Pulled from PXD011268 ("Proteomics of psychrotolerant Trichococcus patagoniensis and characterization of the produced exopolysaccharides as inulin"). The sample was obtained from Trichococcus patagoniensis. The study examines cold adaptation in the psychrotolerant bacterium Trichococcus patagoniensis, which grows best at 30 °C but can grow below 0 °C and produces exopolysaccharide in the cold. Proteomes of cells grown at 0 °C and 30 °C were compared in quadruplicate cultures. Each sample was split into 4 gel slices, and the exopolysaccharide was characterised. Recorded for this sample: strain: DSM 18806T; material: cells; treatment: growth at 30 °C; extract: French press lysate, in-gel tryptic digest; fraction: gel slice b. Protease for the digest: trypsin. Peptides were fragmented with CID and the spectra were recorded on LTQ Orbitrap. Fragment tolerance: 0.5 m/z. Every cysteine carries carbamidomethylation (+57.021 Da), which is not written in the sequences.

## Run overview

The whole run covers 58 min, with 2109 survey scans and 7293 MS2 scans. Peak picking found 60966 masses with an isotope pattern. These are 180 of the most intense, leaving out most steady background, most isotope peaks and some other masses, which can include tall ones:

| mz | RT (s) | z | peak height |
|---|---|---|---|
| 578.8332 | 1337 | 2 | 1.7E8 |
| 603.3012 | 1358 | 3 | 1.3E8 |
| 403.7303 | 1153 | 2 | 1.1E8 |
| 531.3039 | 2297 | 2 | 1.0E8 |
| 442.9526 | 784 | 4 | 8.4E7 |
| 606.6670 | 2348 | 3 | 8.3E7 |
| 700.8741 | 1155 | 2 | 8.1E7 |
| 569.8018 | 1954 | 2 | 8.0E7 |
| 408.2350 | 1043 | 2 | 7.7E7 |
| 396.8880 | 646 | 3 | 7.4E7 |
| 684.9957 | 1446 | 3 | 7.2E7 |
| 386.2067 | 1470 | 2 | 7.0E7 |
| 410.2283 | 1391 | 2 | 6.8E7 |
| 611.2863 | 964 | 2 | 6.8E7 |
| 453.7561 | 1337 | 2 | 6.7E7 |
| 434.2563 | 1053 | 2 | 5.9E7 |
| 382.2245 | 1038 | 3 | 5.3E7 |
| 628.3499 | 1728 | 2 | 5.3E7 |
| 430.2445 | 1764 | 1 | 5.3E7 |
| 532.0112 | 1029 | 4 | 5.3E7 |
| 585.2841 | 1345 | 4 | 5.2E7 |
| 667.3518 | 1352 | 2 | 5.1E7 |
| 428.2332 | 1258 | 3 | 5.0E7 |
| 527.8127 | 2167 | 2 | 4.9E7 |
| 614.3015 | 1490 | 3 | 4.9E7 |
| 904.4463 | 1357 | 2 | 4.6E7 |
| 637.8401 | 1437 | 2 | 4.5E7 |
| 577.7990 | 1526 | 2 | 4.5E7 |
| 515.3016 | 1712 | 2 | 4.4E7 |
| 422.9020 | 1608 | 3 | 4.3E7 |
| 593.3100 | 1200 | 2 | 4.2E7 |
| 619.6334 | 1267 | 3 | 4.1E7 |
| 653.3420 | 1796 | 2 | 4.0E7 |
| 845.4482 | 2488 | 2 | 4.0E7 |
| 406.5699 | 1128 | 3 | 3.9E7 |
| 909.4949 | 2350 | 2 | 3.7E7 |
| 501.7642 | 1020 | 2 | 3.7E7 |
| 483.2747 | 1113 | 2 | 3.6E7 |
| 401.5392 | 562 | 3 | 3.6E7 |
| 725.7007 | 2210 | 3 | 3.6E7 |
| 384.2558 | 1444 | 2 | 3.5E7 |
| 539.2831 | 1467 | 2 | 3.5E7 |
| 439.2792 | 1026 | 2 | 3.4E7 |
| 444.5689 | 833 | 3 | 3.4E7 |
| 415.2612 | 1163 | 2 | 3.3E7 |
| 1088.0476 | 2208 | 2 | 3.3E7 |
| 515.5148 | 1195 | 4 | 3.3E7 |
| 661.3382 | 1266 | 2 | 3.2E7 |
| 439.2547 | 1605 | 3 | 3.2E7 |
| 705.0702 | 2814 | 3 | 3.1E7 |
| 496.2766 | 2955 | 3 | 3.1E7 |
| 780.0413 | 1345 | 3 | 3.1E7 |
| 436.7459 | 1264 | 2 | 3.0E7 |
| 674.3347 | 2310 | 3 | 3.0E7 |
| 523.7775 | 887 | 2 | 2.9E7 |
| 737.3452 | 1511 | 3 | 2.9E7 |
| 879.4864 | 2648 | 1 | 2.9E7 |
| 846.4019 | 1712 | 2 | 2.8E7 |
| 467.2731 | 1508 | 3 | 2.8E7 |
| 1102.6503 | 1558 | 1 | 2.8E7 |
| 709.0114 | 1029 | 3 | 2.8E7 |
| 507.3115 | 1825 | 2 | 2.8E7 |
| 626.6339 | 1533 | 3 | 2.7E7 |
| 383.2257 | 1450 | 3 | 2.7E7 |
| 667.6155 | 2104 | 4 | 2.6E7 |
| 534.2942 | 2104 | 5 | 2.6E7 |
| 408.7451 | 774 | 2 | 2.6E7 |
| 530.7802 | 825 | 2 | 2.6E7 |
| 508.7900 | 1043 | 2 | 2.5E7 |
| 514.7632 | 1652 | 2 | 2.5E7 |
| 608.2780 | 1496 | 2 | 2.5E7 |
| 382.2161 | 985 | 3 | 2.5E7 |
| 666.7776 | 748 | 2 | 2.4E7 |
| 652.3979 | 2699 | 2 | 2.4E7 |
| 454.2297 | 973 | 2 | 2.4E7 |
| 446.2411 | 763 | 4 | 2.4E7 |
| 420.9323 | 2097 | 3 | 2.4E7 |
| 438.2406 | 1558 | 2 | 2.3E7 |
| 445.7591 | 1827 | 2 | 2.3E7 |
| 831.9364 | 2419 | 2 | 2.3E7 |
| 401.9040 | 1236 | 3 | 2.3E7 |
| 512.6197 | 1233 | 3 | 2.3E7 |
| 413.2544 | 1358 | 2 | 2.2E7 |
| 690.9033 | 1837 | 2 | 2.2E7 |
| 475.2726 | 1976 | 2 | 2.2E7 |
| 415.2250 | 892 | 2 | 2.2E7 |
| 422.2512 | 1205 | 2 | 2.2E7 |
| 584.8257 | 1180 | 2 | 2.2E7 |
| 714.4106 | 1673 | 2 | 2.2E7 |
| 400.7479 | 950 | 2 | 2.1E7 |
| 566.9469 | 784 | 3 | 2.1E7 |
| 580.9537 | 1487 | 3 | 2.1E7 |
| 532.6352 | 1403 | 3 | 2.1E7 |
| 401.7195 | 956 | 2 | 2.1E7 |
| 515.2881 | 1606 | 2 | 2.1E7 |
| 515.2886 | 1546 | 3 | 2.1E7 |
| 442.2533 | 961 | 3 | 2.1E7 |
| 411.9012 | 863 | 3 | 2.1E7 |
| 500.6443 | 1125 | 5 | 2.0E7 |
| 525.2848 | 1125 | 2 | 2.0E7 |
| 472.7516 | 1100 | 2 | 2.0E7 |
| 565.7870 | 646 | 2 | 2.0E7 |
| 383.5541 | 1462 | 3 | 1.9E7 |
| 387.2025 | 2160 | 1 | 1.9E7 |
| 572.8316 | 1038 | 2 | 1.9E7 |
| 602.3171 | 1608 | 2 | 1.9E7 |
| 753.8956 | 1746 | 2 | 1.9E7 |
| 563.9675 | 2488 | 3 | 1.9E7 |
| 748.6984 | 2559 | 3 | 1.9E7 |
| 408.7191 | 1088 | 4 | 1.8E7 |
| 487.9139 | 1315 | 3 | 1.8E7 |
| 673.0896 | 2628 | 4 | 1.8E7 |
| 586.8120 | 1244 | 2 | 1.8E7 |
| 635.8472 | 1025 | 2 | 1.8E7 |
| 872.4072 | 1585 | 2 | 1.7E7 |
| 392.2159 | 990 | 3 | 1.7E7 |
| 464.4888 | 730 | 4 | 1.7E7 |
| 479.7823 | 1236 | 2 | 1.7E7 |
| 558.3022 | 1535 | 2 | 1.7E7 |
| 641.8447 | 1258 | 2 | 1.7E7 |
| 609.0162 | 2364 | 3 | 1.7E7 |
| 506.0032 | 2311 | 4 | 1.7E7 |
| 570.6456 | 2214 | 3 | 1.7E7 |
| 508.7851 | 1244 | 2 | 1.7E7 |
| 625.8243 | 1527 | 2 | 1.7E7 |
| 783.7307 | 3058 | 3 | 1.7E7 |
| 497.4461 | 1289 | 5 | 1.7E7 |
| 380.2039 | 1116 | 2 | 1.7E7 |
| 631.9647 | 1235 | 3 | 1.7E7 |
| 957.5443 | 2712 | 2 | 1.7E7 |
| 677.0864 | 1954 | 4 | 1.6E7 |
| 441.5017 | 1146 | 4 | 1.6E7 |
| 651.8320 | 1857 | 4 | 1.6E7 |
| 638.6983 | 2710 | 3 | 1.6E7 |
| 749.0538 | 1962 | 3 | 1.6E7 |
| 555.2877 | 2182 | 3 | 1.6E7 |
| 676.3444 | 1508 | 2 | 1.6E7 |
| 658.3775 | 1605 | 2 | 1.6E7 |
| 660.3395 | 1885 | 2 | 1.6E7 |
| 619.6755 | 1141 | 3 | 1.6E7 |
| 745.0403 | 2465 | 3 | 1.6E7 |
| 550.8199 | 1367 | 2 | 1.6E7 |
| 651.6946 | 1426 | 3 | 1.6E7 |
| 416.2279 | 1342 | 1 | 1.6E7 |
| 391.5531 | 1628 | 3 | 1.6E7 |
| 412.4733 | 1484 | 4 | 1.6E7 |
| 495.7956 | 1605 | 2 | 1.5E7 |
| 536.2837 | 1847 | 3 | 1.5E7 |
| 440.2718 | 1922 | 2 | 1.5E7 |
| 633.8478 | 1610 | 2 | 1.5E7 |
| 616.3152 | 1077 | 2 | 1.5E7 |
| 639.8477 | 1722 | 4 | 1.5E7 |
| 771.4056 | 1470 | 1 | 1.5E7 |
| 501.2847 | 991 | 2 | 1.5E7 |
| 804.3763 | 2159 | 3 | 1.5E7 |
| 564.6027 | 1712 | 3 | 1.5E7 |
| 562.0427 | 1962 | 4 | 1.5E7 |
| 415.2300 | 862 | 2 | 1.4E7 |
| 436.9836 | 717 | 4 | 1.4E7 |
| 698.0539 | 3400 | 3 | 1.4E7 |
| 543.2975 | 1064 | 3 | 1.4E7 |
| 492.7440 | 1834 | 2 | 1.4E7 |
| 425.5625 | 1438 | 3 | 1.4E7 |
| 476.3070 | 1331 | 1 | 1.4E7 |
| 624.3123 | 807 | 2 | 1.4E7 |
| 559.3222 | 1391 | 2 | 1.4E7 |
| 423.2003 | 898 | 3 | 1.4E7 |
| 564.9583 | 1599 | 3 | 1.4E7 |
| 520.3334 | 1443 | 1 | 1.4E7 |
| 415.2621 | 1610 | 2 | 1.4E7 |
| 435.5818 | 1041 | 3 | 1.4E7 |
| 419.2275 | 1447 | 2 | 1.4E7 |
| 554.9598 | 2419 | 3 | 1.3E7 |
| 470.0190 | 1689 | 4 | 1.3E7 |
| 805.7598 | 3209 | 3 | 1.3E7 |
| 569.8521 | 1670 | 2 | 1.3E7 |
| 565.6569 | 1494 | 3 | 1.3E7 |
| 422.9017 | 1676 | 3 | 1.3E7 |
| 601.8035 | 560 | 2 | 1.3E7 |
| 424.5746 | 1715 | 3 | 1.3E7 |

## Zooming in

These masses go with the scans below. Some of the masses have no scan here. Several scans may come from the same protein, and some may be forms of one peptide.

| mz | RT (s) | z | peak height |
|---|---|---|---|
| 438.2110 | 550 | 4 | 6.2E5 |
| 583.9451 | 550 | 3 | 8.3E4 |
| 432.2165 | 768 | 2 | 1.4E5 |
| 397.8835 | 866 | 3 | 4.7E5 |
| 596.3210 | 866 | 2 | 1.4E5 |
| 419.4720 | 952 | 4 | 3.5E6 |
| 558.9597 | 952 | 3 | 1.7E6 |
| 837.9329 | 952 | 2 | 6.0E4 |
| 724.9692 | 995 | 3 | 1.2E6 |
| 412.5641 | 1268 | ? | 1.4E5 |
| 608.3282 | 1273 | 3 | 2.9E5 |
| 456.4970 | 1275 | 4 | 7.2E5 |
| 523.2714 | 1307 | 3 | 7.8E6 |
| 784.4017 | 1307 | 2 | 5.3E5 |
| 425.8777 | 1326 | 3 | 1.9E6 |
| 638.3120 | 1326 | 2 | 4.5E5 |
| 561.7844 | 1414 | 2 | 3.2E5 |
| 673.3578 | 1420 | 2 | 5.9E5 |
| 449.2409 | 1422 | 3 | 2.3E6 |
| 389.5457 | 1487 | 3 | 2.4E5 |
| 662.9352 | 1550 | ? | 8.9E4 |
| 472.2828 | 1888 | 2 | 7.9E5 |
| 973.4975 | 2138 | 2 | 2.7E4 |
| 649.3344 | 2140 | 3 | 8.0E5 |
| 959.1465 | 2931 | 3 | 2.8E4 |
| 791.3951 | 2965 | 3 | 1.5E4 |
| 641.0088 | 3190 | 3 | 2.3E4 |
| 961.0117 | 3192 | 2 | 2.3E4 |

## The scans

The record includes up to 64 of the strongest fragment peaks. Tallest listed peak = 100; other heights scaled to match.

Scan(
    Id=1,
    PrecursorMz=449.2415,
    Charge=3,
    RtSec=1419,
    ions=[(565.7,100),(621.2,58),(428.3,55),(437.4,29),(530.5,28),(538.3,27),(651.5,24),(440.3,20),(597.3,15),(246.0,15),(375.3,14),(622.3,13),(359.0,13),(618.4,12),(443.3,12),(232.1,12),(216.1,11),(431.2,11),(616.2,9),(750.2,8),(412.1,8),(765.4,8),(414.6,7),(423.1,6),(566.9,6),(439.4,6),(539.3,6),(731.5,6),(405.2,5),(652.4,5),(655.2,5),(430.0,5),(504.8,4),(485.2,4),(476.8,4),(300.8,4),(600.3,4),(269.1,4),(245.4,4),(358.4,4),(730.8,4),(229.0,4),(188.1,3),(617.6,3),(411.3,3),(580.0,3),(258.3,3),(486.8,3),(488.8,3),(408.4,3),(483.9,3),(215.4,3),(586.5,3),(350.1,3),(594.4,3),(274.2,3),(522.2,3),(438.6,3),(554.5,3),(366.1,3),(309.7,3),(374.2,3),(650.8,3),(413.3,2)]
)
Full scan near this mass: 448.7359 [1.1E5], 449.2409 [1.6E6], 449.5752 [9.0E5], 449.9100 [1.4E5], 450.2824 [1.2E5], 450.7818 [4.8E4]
Labelled peaks: 618.4 -> y5, 731.5 -> y6 +L, 530.5 -> y9²⁺ +SQI, 565.7 -> y10²⁺ +A, 616.2 -> y11²⁺ +T, 216.1 -> b2 +NT, 269.1 -> b3-H2O, 597.3 -> b6-H2O, 443.3 -> parent-H2O³⁺
Assignment: NTASQILEDARK
Confidence: near certain, 99%
From: Ribonuclease Y (rny, A0A2T5ILG4)

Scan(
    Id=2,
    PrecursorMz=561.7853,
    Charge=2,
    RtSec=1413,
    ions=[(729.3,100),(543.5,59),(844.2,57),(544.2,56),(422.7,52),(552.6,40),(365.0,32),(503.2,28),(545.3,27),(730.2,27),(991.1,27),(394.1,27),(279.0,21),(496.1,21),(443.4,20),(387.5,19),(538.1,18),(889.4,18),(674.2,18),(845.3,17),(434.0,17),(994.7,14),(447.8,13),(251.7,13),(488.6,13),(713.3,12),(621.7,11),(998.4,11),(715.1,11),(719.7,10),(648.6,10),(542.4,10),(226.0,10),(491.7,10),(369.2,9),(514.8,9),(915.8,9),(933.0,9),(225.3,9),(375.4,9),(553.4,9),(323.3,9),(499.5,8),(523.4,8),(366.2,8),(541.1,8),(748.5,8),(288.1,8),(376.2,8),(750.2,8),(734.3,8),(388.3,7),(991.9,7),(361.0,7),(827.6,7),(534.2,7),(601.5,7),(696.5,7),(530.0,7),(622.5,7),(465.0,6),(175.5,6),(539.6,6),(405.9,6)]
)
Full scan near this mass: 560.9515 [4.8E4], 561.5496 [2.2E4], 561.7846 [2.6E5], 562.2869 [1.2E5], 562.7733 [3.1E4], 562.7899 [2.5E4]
Labelled peaks: 503.2 -> y4, 729.3 -> y6 +PE, 365.0 -> y6²⁺, 844.2 -> y7 +D, 422.7 -> y7²⁺, 496.1 -> y8²⁺ +F, 279.0 -> b2 +MF, 394.1 -> b3 +D, 889.4 -> b7, 552.6 -> parent-H2O²⁺, 730.2 -> y6+i, 845.3 -> y7+i
Assignment: MFDPERLSK
Confidence: very likely, 90%
From: Glutamate--tRNA ligase (gltX, A0A2T5IJI4)

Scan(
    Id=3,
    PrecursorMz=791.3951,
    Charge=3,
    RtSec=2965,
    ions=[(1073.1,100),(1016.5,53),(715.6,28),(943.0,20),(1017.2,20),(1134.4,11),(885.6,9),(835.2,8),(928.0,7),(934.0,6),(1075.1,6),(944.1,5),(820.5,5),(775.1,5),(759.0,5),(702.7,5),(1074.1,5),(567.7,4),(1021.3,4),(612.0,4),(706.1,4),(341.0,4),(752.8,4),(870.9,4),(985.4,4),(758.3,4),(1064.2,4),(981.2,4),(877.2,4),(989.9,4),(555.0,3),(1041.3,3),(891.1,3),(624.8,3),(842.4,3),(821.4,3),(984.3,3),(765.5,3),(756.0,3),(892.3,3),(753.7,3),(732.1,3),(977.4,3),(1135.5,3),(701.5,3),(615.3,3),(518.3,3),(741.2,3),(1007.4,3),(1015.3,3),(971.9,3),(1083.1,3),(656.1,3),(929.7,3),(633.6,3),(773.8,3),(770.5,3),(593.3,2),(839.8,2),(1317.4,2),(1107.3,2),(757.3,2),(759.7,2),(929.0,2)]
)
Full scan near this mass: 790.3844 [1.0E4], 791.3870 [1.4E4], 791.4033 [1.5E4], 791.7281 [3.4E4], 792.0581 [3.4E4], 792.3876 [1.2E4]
Labelled peaks: 518.3 -> y4, 706.1 -> y12²⁺, 770.5 -> y13²⁺ +E, 885.6 -> y15²⁺ +ET, 943.0 -> y16²⁺ +D, 1016.5 -> y17²⁺ +M[Oxidation], 1073.1 -> y18²⁺ +I, 928.0 -> b16²⁺, 977.4 -> b17²⁺ +V
Assignment: NIIM[Oxidation]DETENQLSHEIAVMIR
Confidence: near certain, 99%
From: Ribonuclease Y (rny, A0A2T5ILG4)

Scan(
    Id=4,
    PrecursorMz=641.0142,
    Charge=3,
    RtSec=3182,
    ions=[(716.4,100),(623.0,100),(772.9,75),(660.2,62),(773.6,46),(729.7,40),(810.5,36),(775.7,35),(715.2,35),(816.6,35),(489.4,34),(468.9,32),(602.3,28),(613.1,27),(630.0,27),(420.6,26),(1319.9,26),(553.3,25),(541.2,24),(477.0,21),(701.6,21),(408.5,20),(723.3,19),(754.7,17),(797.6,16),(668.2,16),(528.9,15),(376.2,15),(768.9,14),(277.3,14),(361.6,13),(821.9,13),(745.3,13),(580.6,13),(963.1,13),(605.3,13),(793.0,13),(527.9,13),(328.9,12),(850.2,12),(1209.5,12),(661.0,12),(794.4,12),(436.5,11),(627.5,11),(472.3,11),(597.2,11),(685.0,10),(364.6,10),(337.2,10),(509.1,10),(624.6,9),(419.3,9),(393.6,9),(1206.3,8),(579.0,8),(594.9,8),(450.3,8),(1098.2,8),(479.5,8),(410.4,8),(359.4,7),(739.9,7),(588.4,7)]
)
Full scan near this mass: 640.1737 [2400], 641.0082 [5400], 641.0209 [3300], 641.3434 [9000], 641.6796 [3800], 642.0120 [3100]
Labelled peaks: 376.2 -> y3 +SNR, 489.4 -> y4 +L, 602.3 -> y5 +L, 715.2 -> y6 +L, 660.2 -> b11²⁺, 773.6 -> b13²⁺ +LL, 472.3 -> y4-NH3, 594.9 -> b10-H2O²⁺
Assignment: [Gln->pyro-Glu]-QHIYDPLIDQLLLSNR
Confidence: very likely, 90%
From: Glutamate--tRNA ligase (gltX, A0A2T5IJI4)

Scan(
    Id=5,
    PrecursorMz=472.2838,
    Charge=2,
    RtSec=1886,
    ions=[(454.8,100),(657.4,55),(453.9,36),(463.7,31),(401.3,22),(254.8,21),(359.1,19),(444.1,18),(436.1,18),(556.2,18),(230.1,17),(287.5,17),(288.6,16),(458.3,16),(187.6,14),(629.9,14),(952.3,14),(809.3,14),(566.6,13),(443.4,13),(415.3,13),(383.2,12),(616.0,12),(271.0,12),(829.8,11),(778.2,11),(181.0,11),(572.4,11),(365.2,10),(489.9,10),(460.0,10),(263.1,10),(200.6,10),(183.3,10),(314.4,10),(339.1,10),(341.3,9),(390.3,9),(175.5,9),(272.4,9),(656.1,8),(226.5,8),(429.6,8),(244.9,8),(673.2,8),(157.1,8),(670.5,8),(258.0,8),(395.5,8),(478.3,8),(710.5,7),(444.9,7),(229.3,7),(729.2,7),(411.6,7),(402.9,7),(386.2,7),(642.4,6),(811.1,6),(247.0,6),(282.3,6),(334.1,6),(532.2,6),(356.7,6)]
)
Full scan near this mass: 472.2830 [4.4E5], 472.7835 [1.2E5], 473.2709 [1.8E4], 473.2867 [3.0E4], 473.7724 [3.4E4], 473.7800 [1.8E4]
Labelled peaks: nothing assigned
Assignment: no reliable match

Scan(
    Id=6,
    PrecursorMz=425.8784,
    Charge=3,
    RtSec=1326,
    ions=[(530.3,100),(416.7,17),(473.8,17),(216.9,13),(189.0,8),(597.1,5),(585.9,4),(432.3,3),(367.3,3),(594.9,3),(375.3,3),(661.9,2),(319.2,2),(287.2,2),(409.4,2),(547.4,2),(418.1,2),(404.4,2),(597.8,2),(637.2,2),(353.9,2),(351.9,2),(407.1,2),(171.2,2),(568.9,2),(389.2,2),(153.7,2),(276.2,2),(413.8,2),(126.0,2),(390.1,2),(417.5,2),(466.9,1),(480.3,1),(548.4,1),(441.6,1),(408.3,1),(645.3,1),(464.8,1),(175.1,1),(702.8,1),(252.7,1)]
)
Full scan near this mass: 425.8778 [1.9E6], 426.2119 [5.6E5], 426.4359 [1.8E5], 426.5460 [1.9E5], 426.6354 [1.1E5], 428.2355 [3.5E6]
Labelled peaks: 409.4 -> y6²⁺, 473.8 -> y7²⁺ +E, 530.3 -> y8²⁺ +I, 594.9 -> y9²⁺ +E, 216.9 -> b2 +SE, 189.0 -> a2
Assignment: SEIEDELRER
Confidence: near certain, 99%
From: Ribonuclease Y (rny, A0A2T5ILG4)

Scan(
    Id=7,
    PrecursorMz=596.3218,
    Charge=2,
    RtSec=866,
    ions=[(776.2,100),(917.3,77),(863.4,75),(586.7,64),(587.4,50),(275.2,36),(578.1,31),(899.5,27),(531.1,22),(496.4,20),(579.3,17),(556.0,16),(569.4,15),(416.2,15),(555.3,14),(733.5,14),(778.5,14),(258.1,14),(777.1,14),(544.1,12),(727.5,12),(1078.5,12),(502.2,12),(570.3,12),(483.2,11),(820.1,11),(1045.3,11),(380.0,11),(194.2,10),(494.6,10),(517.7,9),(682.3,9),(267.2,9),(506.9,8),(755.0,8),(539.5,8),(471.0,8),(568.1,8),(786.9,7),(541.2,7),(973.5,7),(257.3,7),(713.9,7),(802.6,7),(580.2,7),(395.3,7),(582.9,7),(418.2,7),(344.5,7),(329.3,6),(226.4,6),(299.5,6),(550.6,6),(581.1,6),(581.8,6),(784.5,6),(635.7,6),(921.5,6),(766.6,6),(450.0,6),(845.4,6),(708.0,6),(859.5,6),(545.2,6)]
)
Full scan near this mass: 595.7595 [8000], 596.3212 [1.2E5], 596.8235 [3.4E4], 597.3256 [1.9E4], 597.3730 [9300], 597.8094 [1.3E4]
Labelled peaks: 275.2 -> y2 +QK, 776.2 -> y7, 863.4 -> y8 +S, 1078.5 -> y10 +SK, 329.3 -> b3 +LSK, 416.2 -> b4 +S, 917.3 -> b9, 258.1 -> y2-NH3, 845.4 -> y8-H2O, 973.5 -> y9-H2O, 784.5 -> b8-H2O, 899.5 -> b9-H2O, 587.4 -> parent-H2O²⁺, 777.1 -> y7+i
Assignment: LSKSPAAFDQK
Confidence: near certain, 99%
From: Glutamate--tRNA ligase (gltX, A0A2T5IJI4)

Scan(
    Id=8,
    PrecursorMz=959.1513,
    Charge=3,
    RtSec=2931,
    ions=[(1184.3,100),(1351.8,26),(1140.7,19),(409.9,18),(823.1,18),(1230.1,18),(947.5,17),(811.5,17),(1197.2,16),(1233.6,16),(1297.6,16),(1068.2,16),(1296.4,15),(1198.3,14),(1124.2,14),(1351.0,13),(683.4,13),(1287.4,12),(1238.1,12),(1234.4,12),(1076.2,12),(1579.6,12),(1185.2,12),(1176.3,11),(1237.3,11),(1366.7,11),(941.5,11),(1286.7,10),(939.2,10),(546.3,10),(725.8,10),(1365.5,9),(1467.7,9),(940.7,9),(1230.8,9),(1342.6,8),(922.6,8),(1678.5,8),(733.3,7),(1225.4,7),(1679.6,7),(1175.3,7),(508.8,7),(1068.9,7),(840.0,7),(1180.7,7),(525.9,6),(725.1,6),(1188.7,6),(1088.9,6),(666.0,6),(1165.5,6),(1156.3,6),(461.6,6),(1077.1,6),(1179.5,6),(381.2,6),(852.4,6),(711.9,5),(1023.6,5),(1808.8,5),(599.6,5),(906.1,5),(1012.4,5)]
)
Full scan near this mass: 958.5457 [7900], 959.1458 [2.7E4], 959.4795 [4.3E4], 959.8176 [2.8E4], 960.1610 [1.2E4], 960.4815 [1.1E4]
Labelled peaks: 939.2 -> y7, 1068.2 -> y8 +E, 1197.2 -> y9 +E, 1296.4 -> y10 +V, 1076.2 -> y17²⁺, 1140.7 -> y18²⁺ +E, 1184.3 -> y19²⁺ +S, 1233.6 -> y20²⁺ +V, 409.9 -> b4, 725.1 -> b7 +VSE, 1124.2 -> b10 +ENR, 1237.3 -> b11 +I, 1365.5 -> b12 +Q, 683.4 -> b12²⁺, 1579.6 -> b14 +TL, 1678.5 -> b15 +V, 840.0 -> b15²⁺, 1165.5 -> b20²⁺, 1230.1 -> b21²⁺ +E, 1286.7 -> b22²⁺ +L, 1351.0 -> b23²⁺ +E, 666.0 -> y5-NH3, 1156.3 -> b20-H2O²⁺, 1342.6 -> b23-NH3²⁺ or b23-H2O²⁺, 1198.3 -> y9+i, 1679.6 -> b15+i
Assignment: [Gln->pyro-Glu]-QNALVSEENRIQTLVEEQQHELER
Confidence: near certain, 99%
From: Ribonuclease Y (rny, A0A2T5ILG4)

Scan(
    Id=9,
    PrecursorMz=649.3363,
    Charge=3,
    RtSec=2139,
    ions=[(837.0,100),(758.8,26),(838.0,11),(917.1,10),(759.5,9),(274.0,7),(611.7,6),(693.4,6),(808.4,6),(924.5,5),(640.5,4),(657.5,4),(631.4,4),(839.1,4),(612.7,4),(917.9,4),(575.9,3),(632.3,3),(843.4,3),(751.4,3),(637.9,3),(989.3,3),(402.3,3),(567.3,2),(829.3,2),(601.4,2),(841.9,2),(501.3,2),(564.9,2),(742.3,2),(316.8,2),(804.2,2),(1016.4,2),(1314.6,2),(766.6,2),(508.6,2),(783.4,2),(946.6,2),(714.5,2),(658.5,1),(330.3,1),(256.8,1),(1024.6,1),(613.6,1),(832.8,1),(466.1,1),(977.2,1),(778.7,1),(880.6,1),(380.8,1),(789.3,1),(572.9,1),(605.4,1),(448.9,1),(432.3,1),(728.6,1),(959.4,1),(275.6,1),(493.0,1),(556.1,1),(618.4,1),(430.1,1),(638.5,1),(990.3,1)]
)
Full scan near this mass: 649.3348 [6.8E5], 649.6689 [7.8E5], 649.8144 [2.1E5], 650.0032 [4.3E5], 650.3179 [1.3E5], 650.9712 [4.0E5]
Labelled peaks: 601.4 -> y5, 829.3 -> y7 +DI, 564.9 -> y10²⁺ +LGE, 693.4 -> y13²⁺ +AGE, 758.8 -> y14²⁺ +M, 808.4 -> y15²⁺ +V, 837.0 -> y16²⁺ +G, 917.1 -> y17²⁺ +C, 611.7 -> y17³⁺, 274.0 -> b2 +LC
Assignment: LCGVMAGELGEDINLAKR
Confidence: near certain, 99%
From: Ribonuclease Y (rny, A0A2T5ILG4)

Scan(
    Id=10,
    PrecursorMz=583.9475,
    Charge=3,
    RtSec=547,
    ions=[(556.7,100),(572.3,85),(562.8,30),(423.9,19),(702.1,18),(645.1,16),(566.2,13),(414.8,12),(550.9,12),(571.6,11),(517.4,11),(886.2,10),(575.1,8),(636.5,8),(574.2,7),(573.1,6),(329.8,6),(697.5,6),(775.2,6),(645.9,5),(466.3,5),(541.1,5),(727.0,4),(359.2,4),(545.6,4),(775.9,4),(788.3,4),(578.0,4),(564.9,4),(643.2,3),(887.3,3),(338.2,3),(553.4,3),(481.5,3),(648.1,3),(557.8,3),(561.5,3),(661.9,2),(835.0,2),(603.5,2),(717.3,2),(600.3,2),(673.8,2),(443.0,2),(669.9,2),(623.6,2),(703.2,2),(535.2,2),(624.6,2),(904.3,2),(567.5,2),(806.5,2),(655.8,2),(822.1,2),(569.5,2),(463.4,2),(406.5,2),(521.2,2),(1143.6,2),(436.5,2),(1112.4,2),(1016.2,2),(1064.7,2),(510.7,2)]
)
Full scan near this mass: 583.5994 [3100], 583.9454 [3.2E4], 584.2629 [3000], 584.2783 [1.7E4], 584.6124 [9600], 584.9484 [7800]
Labelled peaks: 338.2 -> y2 +YR, 466.3 -> y3 +K, 603.5 -> y4 +H, 717.3 -> y5 +N, 359.2 -> y5²⁺, 423.9 -> y6²⁺ +E, 481.5 -> y7²⁺ +D, 645.1 -> y10²⁺ +EAK, 702.1 -> y11²⁺ +L, 574.2 -> b10²⁺, 788.3 -> b13²⁺ +HKY, 517.4 -> b9²⁺ or y12³⁺
Assignment: EAM[Oxidation]LEAKDENHKYR
Confidence: near certain, 99%
From: Ribonuclease Y (rny, A0A2T5ILG4)

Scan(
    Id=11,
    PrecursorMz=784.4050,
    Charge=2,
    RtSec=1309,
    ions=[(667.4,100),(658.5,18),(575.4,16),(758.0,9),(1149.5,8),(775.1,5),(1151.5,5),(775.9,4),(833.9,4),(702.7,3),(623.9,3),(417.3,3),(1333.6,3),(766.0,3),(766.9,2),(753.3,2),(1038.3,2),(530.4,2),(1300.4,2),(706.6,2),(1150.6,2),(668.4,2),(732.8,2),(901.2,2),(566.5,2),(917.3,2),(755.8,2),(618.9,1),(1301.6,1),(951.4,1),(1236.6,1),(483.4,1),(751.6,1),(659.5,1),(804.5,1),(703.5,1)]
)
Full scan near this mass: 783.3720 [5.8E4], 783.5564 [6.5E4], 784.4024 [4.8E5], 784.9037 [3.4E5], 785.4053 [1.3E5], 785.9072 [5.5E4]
Labelled peaks: 417.3 -> y4, 1149.5 -> y11, 575.4 -> y11²⁺, 1333.6 -> y13 +PS, 702.7 -> y14²⁺ +A, 1151.5 -> b11, 658.5 -> y13-H2O²⁺, 667.4 -> y6 or y13²⁺, 1150.6 -> y11+i
Assignment: YAPSPTGNLHIGNAR
Confidence: near certain, 99%
From: Glutamate--tRNA ligase (gltX, A0A2T5IJI4)

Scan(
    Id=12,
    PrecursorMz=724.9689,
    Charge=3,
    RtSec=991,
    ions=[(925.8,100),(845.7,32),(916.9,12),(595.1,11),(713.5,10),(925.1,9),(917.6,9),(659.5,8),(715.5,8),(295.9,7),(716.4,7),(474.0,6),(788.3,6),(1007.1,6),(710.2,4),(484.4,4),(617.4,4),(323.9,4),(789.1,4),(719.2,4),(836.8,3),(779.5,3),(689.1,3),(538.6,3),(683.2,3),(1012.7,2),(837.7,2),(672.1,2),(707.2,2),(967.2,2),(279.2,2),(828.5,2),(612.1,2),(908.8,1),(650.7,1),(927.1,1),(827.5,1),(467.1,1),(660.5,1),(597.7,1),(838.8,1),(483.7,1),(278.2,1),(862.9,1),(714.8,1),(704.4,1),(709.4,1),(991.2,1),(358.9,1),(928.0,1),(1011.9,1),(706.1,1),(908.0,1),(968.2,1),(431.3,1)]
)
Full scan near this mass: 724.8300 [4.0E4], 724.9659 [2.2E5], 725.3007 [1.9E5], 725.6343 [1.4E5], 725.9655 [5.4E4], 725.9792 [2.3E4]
Labelled peaks: 474.0 -> y7²⁺, 538.6 -> y8²⁺ +E, 595.1 -> y9²⁺ +L, 659.5 -> y10²⁺ +E, 925.8 -> y14²⁺, 1007.1 -> y15²⁺ +Y, 484.4 -> b3 +CYC, 779.5 -> y12-H2O²⁺, 845.7 -> y13²⁺ or y6, 719.2 -> parent-H2O³⁺
Assignment: CYCNEEELETEREQQR
Confidence: near certain, 99%
From: Glutamate--tRNA ligase (gltX, A0A2T5IJI4)

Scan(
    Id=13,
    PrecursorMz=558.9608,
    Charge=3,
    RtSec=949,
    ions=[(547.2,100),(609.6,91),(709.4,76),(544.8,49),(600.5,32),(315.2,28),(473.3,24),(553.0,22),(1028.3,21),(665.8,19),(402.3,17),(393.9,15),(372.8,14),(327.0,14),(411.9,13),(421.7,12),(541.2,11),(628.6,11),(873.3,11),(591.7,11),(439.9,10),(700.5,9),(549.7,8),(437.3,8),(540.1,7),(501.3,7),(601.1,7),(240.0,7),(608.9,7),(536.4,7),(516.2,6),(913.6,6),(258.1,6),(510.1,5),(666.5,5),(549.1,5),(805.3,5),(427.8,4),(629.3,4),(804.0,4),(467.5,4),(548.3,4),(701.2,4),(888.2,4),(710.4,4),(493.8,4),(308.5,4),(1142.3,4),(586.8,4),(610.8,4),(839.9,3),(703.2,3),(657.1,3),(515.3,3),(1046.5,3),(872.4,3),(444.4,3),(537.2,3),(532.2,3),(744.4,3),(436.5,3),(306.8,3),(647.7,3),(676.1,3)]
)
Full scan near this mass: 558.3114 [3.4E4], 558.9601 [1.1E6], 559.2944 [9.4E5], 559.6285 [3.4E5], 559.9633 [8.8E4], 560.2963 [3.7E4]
Labelled peaks: 402.3 -> y3 +VKR, 315.2 -> y5²⁺ +NL, 744.4 -> y6 +D, 372.8 -> y6²⁺, 873.3 -> y7 +E, 437.3 -> y7²⁺, 544.8 -> y9²⁺ +SK, 609.6 -> y10²⁺ +E, 665.8 -> y11²⁺ +I, 709.4 -> y12²⁺ +S, 473.3 -> y12³⁺, 258.1 -> b2 +EQ, 1046.5 -> b9, 600.5 -> y10-H2O²⁺, 700.5 -> y12-H2O²⁺, 240.0 -> b2-H2O, 628.6 -> b11-H2O²⁺, 553.0 -> parent-H2O³⁺
Assignment: EQSIESKEDNLVKR
Confidence: near certain, 99%
From: Ribonuclease Y (rny, A0A2T5ILG4)

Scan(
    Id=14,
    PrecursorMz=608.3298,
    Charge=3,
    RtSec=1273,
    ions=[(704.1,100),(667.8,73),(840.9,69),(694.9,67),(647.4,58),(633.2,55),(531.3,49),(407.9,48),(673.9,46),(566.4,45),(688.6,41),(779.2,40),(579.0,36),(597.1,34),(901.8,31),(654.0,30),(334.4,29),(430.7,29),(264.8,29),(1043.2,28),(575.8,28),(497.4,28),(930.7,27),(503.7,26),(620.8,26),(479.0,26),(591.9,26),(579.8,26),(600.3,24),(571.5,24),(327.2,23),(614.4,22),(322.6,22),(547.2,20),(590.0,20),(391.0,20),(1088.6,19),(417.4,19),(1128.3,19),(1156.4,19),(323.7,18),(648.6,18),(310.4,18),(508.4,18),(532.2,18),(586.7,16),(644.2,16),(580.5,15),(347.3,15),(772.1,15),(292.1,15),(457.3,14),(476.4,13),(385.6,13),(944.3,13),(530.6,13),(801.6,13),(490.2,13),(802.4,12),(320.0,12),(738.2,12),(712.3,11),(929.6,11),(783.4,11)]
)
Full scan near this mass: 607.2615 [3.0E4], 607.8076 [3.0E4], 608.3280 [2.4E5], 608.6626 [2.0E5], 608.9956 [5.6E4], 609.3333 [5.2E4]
Labelled peaks: 476.4 -> y9²⁺, 667.8 -> y13²⁺, 490.2 -> b4, 673.9 -> b6 +PS, 1043.2 -> b10, 1156.4 -> b11 +L, 579.0 -> b11²⁺, 647.4 -> b12²⁺ +H, 704.1 -> b13²⁺ +I
Assignment: VRYAPSPTGNLHIGNAR
Confidence: near certain, 99%
From: Glutamate--tRNA ligase (gltX, A0A2T5IJI4)

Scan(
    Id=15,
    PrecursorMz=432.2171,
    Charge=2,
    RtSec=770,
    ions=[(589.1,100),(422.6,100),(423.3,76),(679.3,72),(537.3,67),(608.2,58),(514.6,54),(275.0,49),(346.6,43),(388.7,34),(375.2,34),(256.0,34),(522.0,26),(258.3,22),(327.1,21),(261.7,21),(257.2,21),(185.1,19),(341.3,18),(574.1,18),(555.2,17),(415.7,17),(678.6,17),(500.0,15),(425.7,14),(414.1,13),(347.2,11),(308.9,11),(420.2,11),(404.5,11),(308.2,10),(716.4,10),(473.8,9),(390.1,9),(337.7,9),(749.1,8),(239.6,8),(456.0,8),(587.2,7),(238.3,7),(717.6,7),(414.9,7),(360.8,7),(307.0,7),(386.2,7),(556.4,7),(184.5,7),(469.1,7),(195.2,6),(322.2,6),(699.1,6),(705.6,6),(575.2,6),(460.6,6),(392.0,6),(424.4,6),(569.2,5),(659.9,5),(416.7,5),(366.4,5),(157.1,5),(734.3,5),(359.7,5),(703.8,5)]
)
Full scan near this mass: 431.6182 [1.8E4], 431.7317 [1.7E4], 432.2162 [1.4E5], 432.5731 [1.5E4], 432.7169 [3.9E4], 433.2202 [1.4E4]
Labelled peaks: 275.0 -> y2 +QK, 390.1 -> y3 +D, 537.3 -> y4 +F, 608.2 -> y5 +A, 679.3 -> y6 +A, 388.7 -> y7²⁺ +P, 185.1 -> b2 +SP, 256.0 -> b3 +A, 327.1 -> b4 +A, 589.1 -> b6 +FD, 308.9 -> b4-H2O, 456.0 -> b5-H2O, 157.1 -> a2, 423.3 -> parent-H2O²⁺
Assignment: SPAAFDQK
Confidence: near certain, 99%
From: Glutamate--tRNA ligase (gltX, A0A2T5IJI4)

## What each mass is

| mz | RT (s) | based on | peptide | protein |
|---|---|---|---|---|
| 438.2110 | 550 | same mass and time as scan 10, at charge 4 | EAM[Oxidation]LEAKDENHKYR | rny |
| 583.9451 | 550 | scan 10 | EAM[Oxidation]LEAKDENHKYR | rny |
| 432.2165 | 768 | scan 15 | SPAAFDQK | gltX |
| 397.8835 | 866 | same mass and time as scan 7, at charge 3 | LSKSPAAFDQK | gltX |
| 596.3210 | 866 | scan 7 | LSKSPAAFDQK | gltX |
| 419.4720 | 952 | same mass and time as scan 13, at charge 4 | EQSIESKEDNLVKR | rny |
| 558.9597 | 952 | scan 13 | EQSIESKEDNLVKR | rny |
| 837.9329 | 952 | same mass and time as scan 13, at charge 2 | EQSIESKEDNLVKR | rny |
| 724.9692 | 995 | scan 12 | CYCNEEELETEREQQR | gltX |
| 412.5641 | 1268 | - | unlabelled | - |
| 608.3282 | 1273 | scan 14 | VRYAPSPTGNLHIGNAR | gltX |
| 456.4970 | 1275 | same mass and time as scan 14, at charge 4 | VRYAPSPTGNLHIGNAR | gltX |
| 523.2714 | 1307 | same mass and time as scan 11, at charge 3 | YAPSPTGNLHIGNAR | gltX |
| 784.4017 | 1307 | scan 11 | YAPSPTGNLHIGNAR | gltX |
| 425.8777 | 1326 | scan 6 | SEIEDELRER | rny |
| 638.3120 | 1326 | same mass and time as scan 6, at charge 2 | SEIEDELRER | rny |
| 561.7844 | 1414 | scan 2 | MFDPERLSK | gltX |
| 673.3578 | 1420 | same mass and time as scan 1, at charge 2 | NTASQILEDARK | rny |
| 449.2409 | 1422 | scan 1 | NTASQILEDARK | rny |
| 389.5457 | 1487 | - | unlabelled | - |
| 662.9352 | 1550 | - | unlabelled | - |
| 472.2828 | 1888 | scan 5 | unlabelled | - |
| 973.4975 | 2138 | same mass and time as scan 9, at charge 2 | LCGVMAGELGEDINLAKR | rny |
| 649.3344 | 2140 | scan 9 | LCGVMAGELGEDINLAKR | rny |
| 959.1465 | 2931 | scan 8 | [Gln->pyro-Glu]-QNALVSEENRIQTLVEEQQHELER | rny |
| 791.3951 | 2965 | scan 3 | NIIM[Oxidation]DETENQLSHEIAVMIR | rny |
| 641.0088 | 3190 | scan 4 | [Gln->pyro-Glu]-QHIYDPLIDQLLLSNR | gltX |
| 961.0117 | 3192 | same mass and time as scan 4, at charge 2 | [Gln->pyro-Glu]-QHIYDPLIDQLLLSNR | gltX |

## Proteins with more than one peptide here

- Scans 1, 3, 6, 8, 9, 10 and 13: 7 peptides of Ribonuclease Y (rny, A0A2T5ILG4). These scans cover residues 37-48, 56-79, 108-145, 156-175 and 345-362 of its 519 residues.
- Scans 2, 4, 7, 11, 12, 14 and 15: 7 peptides of Glutamate--tRNA ligase (gltX, A0A2T5IJI4). These scans cover residues 7-23, 89-104, 108-123 and 305-321 of its 489 residues.